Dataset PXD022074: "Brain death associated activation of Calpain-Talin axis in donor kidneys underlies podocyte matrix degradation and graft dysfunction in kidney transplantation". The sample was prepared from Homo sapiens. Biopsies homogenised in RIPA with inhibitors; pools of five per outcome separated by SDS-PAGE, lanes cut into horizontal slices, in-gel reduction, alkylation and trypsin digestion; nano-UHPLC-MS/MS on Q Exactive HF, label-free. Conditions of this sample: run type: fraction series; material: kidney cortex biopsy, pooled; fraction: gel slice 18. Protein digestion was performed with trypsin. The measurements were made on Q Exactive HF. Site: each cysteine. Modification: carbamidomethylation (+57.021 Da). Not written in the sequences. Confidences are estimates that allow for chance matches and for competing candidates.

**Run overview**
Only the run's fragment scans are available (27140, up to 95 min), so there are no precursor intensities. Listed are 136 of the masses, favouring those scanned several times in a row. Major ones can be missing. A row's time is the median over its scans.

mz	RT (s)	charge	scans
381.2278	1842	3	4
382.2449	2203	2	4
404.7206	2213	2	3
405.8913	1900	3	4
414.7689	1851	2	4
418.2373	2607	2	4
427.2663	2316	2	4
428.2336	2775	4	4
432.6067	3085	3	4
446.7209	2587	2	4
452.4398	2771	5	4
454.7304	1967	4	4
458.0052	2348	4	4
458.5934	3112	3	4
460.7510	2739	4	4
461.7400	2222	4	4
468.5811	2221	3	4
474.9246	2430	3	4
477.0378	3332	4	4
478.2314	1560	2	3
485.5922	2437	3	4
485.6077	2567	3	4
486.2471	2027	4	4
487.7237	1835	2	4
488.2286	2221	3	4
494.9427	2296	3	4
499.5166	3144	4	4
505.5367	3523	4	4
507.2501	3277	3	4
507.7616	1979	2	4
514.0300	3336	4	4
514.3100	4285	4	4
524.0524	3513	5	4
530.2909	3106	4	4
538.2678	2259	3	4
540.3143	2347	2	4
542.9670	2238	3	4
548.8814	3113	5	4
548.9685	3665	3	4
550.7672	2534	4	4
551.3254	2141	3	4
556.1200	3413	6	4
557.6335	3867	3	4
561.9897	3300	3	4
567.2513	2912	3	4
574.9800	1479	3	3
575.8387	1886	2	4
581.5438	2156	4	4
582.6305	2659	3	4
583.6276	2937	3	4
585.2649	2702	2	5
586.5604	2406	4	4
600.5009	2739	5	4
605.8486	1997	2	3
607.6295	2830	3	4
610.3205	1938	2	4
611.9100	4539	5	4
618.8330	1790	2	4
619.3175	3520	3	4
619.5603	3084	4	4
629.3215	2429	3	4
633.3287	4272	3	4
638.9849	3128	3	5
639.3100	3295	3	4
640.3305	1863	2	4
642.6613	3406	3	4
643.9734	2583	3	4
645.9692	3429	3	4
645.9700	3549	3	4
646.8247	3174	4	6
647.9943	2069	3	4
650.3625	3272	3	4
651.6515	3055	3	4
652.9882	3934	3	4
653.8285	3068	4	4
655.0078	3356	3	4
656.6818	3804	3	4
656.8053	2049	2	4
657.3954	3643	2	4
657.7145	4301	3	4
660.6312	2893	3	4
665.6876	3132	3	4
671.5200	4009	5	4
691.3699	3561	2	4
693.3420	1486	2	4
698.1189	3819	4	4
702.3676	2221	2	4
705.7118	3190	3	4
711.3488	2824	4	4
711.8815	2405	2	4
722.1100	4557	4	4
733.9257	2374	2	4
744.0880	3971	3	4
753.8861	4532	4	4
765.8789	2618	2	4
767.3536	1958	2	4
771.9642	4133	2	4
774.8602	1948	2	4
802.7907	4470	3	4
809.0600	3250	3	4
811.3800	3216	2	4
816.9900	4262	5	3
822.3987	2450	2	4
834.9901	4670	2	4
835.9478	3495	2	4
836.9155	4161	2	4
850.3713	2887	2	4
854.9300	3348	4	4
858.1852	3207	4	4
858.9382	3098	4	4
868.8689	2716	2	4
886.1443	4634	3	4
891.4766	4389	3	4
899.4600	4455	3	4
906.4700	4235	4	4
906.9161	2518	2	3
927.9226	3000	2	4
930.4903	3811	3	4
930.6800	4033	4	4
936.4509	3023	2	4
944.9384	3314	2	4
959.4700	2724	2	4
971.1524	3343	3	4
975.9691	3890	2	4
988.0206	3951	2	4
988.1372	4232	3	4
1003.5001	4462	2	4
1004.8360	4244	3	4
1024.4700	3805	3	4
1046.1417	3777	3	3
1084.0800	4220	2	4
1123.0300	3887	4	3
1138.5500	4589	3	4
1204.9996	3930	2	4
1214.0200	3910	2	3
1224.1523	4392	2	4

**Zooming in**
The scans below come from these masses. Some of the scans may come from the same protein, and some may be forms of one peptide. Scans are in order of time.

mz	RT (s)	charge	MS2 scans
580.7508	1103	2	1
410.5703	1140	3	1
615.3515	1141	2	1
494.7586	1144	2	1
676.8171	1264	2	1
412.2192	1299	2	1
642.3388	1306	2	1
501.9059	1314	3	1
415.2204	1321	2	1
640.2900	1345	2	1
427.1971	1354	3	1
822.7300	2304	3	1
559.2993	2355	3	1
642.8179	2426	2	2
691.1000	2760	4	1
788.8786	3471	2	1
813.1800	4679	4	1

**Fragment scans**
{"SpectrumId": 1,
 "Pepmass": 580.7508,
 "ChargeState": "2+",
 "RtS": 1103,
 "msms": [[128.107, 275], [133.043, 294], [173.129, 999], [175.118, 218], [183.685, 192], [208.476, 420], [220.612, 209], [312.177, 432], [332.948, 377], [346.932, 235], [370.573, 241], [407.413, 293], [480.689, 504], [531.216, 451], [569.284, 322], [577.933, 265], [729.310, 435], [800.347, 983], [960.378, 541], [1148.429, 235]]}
Rank 1: VTCACQEHR (high)
From: Ras-related protein Rab-34 (RAB34, Q9BZG1)
Ion assignments: imm C(cam) (133.043), a2 (173.129), y1 (175.118), y2 (312.177), y7++ (480.689), y8++ (531.216), y4 (569.284), y5 (729.310), y6 (800.347), y7 (960.378)

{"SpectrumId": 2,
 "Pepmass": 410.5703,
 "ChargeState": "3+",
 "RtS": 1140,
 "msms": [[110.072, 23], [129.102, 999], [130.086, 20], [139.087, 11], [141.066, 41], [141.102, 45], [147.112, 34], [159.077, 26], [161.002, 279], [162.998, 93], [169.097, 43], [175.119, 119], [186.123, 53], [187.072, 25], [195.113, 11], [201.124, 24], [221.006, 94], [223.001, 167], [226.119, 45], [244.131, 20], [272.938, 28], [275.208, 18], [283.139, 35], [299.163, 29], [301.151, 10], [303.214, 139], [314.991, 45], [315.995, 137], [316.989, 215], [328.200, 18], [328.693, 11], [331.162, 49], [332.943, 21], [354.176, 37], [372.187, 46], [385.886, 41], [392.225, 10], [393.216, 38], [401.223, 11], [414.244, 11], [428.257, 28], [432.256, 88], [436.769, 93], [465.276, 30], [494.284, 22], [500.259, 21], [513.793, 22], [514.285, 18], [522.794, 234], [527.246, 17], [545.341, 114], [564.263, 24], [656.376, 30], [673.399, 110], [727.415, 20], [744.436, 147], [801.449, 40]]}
Rank 1: AASAKGAAGAAGAKK (fairly high)
From: Paired mesoderm homeobox protein 2A (PHOX2A, O14813)
Ion assignments: y1-H2O (129.102), y1-NH3 (130.086), y1 (147.112), y2 (275.208), b4-H2O (283.139), b4 (301.151), y8-NH3++ (328.693), y11++ (465.276), y6 (545.341), y8-NH3 (656.376), y8 (673.399), y9-NH3 (727.415), y9 (744.436)

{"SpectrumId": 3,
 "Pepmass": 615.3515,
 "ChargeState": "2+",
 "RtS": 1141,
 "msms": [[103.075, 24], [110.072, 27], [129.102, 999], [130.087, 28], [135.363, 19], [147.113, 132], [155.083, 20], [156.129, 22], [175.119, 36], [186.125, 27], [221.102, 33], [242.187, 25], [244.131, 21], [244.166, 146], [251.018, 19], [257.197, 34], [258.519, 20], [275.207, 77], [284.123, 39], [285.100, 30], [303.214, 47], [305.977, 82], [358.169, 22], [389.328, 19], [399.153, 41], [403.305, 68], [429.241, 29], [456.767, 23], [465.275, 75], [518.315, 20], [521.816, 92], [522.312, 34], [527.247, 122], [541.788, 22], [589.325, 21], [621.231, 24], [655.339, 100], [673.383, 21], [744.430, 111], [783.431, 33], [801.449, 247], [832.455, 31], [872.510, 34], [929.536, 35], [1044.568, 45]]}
Same neutral mass as scan 2, in a different charge state and at about the same time. Recurring here: that scan's y1, y2, y9 and y11++.
Rank 1: AASAKGAAGAAGAKK (fairly high)
From: Paired mesoderm homeobox protein 2A (PHOX2A, O14813)
Ion assignments: y1-H2O (129.102), y1-NH3 (130.087), y1 (147.113), y2-H2O (257.197), y2 (275.207), b5 (429.241), y11-NH3++ (456.767), y11++ (465.275), y9 (744.430), y10 (801.449), y11 (929.536)

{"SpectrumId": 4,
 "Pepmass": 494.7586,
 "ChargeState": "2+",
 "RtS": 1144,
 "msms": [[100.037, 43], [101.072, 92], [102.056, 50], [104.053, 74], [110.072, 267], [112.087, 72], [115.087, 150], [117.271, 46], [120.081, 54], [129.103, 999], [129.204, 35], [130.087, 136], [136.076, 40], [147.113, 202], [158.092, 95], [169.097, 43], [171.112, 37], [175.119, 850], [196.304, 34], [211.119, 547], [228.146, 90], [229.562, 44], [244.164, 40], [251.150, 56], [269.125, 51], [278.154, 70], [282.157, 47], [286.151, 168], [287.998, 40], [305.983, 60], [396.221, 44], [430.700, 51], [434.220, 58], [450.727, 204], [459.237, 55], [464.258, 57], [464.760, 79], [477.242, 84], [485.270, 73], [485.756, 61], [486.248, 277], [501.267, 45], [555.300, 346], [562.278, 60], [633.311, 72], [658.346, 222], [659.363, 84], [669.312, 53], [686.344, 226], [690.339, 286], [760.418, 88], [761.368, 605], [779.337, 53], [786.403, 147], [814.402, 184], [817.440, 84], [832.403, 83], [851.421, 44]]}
Rank 1: ARAGAQMQR (high)
From: Uncharacterized protein MISP3 (MISP3, Q96FF7)
Ion assignments: imm Q (101.072), imm M (104.053), imm R-NH3 (112.087), y1-NH3 (158.092), y1 (175.119), b2-NH3 (211.119), b2 (228.146), b6++ (278.154), b3-NH3 (282.157), y2-NH3 (286.151), y3 (434.220), y8-NH3++ (450.727), y8++ (459.237), prec-H2O++ (485.756), prec-NH3++ (486.248), b6 (555.300), y4 (562.278), y5 (633.311), a7 (658.346), b7-NH3 (669.312), b7 (686.344), y6 (690.339), y7 (761.368), a8 (786.403), b8 (814.402)

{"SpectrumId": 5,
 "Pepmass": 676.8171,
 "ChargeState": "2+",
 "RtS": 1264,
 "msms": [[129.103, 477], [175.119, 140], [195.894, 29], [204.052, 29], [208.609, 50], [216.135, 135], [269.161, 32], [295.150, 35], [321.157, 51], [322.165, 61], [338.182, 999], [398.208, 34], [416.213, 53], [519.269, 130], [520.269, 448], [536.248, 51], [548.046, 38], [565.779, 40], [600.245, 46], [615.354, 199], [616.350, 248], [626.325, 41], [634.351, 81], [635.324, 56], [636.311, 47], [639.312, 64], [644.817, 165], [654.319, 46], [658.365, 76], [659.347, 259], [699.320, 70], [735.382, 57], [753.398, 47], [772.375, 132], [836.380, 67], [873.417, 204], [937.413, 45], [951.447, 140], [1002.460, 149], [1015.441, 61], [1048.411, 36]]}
Rank 1: ASKETHVM(ox)DYR (high)
From: Proteasome activator complex subunit 2 (PSME2, Q9UL46)
Ion assignments: y1 (175.119), b3-H2O (269.161), y2-NH3 (321.157), y2 (338.182), b4-H2O (398.208), b4 (416.213), y4-CH4SO (536.248), y4 (600.245), a6 (626.325), b6-H2O (636.311), prec-CH4SO++ (644.817), b6 (654.319), y5 (699.320), b7-H2O (735.382), b7 (753.398), y6-CH4SO (772.375), y6 (836.380), y7-CH4SO (873.417), y7 (937.413), b9-CH4SO (951.447), y8-CH4SO (1002.460), b9 (1015.441)

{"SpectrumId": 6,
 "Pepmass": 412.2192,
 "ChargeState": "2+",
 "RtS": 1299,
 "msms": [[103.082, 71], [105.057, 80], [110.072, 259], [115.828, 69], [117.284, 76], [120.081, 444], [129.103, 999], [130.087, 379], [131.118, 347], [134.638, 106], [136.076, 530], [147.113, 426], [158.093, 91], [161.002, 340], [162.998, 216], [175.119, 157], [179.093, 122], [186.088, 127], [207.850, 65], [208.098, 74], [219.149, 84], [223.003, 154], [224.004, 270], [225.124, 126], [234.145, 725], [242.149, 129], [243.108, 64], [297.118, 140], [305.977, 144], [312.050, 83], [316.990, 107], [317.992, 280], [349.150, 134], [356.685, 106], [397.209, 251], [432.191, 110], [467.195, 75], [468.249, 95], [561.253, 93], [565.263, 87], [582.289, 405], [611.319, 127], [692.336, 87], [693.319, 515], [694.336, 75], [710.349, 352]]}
Rank 1: IQNAYSK (high)
From: Inhibitor of growth protein 5 (ING5, Q8WYH8)
Ion assignments: y1-H2O (129.103), y1-NH3 (130.087), imm Y (136.076), y1 (147.113), internal NA-CO (158.093), internal NA (186.088), b2-NH3 (225.124), y2 (234.145), b2 (242.149), internal QN (243.108), internal NAY (349.150), y3 (397.209), y4 (468.249), y5-NH3 (565.263), y5 (582.289), y6-H2O (692.336), y6-NH3 (693.319), y6 (710.349)

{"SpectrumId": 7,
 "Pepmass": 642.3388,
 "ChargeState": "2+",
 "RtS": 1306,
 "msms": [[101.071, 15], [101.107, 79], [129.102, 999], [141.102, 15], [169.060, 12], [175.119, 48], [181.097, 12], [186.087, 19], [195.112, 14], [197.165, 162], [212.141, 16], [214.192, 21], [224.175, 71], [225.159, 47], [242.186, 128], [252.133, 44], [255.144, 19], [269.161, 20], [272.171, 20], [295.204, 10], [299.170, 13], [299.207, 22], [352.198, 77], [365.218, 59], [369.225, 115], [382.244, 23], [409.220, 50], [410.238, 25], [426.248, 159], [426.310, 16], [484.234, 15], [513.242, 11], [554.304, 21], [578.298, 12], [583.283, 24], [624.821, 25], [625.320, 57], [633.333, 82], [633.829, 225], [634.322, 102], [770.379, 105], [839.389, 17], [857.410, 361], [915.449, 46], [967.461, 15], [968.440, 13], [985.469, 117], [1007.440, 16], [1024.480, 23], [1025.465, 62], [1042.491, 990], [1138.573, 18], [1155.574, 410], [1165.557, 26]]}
Rank 1: KLGQSESQGPPR (high)
From: 26S proteasome non-ATPase regulatory subunit 9 (PSMD9, O00233)
Ion assignments: imm Q (101.071), a1 (101.107), y1 (175.119), internal GQ (186.087), internal PP (195.112), a2 (214.192), b2-H2O (224.175), b2-NH3 (225.159), b2 (242.186), internal GPP (252.133), y2-NH3 (255.144), y2 (272.171), internal LGQ (299.170), b3 (299.207), y3-NH3 (352.198), y3 (369.225), y4-NH3 (409.220), b4-NH3 (410.238), y4 (426.248), y9-H2O++ (484.234), y5 (554.304), prec-H2O++ (633.333), prec-NH3++ (633.829), y7 (770.379), y8 (857.410), b9 (915.449), y9-H2O (967.461), y9-NH3 (968.440), y9 (985.469), y10-H2O (1024.480), y10-NH3 (1025.465), y10 (1042.491), y11 (1155.574)

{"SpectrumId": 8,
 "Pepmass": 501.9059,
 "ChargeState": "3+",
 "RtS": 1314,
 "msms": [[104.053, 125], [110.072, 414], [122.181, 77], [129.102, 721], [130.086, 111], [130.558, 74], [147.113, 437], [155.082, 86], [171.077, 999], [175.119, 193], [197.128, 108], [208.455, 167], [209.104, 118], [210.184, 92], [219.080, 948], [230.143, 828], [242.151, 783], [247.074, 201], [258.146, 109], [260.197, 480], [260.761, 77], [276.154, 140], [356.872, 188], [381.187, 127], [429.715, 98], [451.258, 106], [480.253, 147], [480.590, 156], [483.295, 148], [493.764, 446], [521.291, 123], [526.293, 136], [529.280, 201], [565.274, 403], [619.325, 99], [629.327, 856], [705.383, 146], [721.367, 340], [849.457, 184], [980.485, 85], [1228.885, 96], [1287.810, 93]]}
Rank 1: DMAEAHKEAMSRK (high)
From: 26S proteasome non-ATPase regulatory subunit 9 (PSMD9, O00233)
Ion assignments: imm M (104.053), imm H (110.072), y1-H2O (129.102), y1-NH3 (130.086), y1 (147.113), a2 (219.080), b2 (247.074), y8++ (493.764), y4 (521.291), y9++ (529.280), y11++ (629.327), y6 (721.367), y7 (849.457)

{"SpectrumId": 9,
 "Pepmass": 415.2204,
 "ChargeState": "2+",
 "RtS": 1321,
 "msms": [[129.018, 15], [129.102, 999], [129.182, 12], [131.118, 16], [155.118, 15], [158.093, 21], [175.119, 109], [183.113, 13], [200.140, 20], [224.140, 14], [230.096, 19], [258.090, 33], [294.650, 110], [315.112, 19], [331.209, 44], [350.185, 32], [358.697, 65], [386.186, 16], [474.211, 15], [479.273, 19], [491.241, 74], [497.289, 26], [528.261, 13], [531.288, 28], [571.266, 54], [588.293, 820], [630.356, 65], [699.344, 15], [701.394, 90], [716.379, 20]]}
Rank 1: (ac)-AKPCGVR (high)
From: Proteasome activator complex subunit 2 (PSME2, Q9UL46)
Ion assignments: y1-NH3 (158.093), y1 (175.119), b2-H2O (224.140), internal PC-CO (230.096), internal PC (258.090), y5++ (294.650), internal PCG (315.112), y3 (331.209), y6-NH3++ (350.185), y6++ (358.697), internal KPC (386.186), y4-NH3 (474.211), y4 (491.241), y5-NH3 (571.266), y5 (588.293)

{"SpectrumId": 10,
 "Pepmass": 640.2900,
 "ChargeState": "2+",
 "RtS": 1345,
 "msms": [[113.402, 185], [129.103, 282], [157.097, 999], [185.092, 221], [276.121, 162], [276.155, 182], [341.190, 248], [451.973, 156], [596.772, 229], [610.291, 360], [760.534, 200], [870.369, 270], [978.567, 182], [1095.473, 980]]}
Rank 1: SPPQMEGPDHGK (fairly high)
From: Nicotinamide/nicotinic acid mononucleotide adenylyltransferase 3 (NMNAT3, Q96T66)
Ion assignments: y1-H2O (129.103), a2 (157.097), b2 (185.092), y3 (341.190), y11++ (596.772), y6 (610.291), y8 (870.369), y10 (1095.473)

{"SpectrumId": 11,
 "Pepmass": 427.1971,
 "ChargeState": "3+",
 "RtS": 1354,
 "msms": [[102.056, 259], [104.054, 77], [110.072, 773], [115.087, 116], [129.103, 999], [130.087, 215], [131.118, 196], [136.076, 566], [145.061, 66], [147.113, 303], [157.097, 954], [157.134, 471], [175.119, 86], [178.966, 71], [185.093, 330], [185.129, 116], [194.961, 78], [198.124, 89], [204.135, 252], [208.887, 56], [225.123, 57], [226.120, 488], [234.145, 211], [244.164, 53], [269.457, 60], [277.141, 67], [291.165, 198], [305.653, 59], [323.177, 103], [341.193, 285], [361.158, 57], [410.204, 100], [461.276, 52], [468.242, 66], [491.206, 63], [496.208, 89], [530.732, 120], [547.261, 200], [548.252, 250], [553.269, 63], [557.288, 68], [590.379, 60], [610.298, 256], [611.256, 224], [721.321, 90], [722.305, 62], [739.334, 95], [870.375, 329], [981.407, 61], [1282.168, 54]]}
The same neutral mass as scan 10, at another charge and at about the same time. The peaks in common include scan 10's b2, y3, y6 and y8.
Rank 1: SPPQMEGPDHGK (high)
From: Nicotinamide/nicotinic acid mononucleotide adenylyltransferase 3 (NMNAT3, Q96T66)
Ion assignments: imm E (102.056), imm M (104.054), imm H (110.072), y1-H2O (129.103), y1-NH3 (130.087), y1 (147.113), a2 (157.097), b2 (185.093), internal PQ-CO (198.124), y2 (204.135), internal PQ (226.120), y5++ (277.141), y6++ (305.653), y3 (341.193), b4 (410.204), y9-NH3++ (491.206), y10++ (548.252), y5 (553.269), y6 (610.298), y7-H2O (721.321), y7-NH3 (722.305), y7 (739.334), y8 (870.375), y9-NH3 (981.407)

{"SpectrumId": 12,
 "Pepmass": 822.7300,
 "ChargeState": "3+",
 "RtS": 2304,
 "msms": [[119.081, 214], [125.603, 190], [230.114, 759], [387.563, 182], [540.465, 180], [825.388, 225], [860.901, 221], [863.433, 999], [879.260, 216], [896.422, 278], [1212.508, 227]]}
Rank 1: TQSSASLAASYAAQ(deam)QHPQAAASYR (very low) or TQSSASLAASYAAQQ(deam)HPQAAASYR (very low)
From: RNA-binding protein 14 (RBM14, Q96PK6), if the peptide is right
Ion assignments (top candidate): b2 (230.114), y15++ (825.388), y16++ (860.901), y8 (863.433), y17++ (896.422)

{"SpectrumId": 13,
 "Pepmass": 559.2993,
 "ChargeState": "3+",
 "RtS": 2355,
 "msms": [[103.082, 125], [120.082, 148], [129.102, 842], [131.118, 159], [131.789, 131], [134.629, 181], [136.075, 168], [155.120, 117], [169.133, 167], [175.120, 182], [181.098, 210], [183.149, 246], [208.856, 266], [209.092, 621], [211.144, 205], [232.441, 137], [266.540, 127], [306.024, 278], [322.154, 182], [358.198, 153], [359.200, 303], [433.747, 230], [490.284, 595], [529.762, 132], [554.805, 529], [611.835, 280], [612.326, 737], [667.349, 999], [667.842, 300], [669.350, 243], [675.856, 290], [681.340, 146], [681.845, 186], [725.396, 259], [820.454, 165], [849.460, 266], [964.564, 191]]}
Rank 1: EPVQNEISATYIRR (high)
From: Nicotinamide/nicotinic acid mononucleotide adenylyltransferase 3 (NMNAT3, Q96T66)
Ion assignments: imm Y (136.075), y1 (175.120), b2-H2O (209.092), y7++ (433.747), y8++ (490.284), y9++ (554.805), y10++ (611.835), y11-NH3++ (667.349), y11++ (675.856), y12++ (725.396), y7-NH3 (849.460)

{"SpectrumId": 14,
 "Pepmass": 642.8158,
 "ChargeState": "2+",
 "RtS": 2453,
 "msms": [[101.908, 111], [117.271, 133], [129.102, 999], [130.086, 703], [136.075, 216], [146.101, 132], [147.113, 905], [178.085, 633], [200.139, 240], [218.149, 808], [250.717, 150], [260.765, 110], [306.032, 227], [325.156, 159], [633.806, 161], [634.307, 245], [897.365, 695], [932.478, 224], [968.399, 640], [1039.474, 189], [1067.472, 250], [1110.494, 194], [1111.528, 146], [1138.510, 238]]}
Rank 1: (ac)-YFSERGDAVAK (fairly high)
From: Proteasome activator complex subunit 2 (PSME2, Q9UL46)
Ion assignments: y1-H2O (129.102), y1-NH3 (130.086), imm Y (136.075), y1 (147.113), a1 (178.085), y2-H2O (200.139), y2 (218.149), a2 (325.156), prec-H2O++ (633.806), prec-NH3++ (634.307), b7 (897.365), y9 (932.478), b8 (968.399), a9 (1039.474), b9 (1067.472), b10 (1138.510)

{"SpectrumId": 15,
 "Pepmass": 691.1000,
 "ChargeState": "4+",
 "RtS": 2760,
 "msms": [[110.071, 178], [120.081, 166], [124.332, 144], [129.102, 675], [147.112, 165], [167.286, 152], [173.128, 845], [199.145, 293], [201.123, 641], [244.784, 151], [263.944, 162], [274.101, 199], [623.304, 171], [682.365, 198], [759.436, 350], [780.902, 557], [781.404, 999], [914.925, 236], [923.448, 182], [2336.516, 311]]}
Rank 1: no reliable match

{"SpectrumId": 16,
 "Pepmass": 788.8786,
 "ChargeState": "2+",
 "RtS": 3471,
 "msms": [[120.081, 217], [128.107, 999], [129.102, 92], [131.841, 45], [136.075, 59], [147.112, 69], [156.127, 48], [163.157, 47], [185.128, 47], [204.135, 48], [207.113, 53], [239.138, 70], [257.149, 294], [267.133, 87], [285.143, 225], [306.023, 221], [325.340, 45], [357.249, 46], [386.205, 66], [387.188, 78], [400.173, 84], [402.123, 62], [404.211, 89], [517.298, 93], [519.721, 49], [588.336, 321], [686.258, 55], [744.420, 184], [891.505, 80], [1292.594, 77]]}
Rank 1: (ac)-IEDGNDFGVAIQEK (fairly high)
From: Proteasome activator complex subunit 2 (PSME2, Q9UL46)
Ion assignments: imm F (120.081), a1 (128.107), y1-H2O (129.102), y1 (147.112), internal AI (185.128), a2 (257.149), b2-H2O (267.133), b2 (285.143), y3-H2O (386.205), y3-NH3 (387.188), b3 (400.173), internal DGND (402.123), y3 (404.211), y4 (517.298), y5 (588.336), b6 (686.258), y7 (744.420), y8 (891.505), y12 (1292.594)

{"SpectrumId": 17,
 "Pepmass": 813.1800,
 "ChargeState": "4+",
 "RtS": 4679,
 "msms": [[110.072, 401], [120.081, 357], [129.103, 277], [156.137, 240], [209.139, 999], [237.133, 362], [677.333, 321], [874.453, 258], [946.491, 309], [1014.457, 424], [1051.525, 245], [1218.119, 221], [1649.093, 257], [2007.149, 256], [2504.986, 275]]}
Rank 1: HVFGESDELIGQKVAHALAEGLGVIACIGEK selected as M+2 (low)
From: Triosephosphate isomerase (TPI1, P60174), if the peptide is right
Ion assignments: imm H (110.072), imm F (120.081), y1-H2O (129.103), a2 (209.139), b2 (237.133), y6 (677.333), b16++ (874.453), y9 (946.491), b9 (1014.457)

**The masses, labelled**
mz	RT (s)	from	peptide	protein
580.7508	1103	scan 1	VTCACQEHR	RAB34
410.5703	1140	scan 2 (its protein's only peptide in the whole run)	AASAKGAAGAAGAKK	PHOX2A (rests on one peptide)
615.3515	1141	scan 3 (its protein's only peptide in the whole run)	AASAKGAAGAAGAKK	PHOX2A (rests on one peptide)
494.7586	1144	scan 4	ARAGAQMQR	MISP3
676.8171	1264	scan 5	ASKETHVM(ox)DYR	PSME2
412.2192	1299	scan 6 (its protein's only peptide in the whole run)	IQNAYSK	ING5 (rests on one peptide)
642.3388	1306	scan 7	KLGQSESQGPPR	PSMD9
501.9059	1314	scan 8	DMAEAHKEAMSRK	PSMD9
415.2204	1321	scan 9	(ac)-AKPCGVR	PSME2
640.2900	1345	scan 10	SPPQMEGPDHGK	NMNAT3
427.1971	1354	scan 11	SPPQMEGPDHGK	NMNAT3
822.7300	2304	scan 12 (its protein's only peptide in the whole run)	TQSSASLAASYAAQ(deam)QHPQAAASYR (only a guess)	RBM14, if the peptide is right (rests on one peptide)
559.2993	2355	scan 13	EPVQNEISATYIRR	NMNAT3
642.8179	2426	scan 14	(ac)-YFSERGDAVAK	PSME2
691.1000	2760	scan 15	unknown	-
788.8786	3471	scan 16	(ac)-IEDGNDFGVAIQEK	PSME2
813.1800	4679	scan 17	HVFGESDELIGQKVAHALAEGLGVIACIGEK selected as M+2 (uncertain)	TPI1, if the peptide is right

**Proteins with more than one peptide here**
- Scans 5, 9, 14 and 16: 4 peptides of Proteasome activator complex subunit 2 (PSME2, Q9UL46). These scans cover residues 2-8, 132-145 and 167-188 of its 239 residues.
- Scans 7 and 8: 2 peptides of 26S proteasome non-ATPase regulatory subunit 9 (PSMD9, O00233). These scans cover residues 111-134 of its 223 residues.
- Scans 10, 11 and 13: 2 peptides of Nicotinamide/nicotinic acid mononucleotide adenylyltransferase 3 (NMNAT3, Q96T66). These scans cover residues 107-118 and 194-207 of its 252 residues.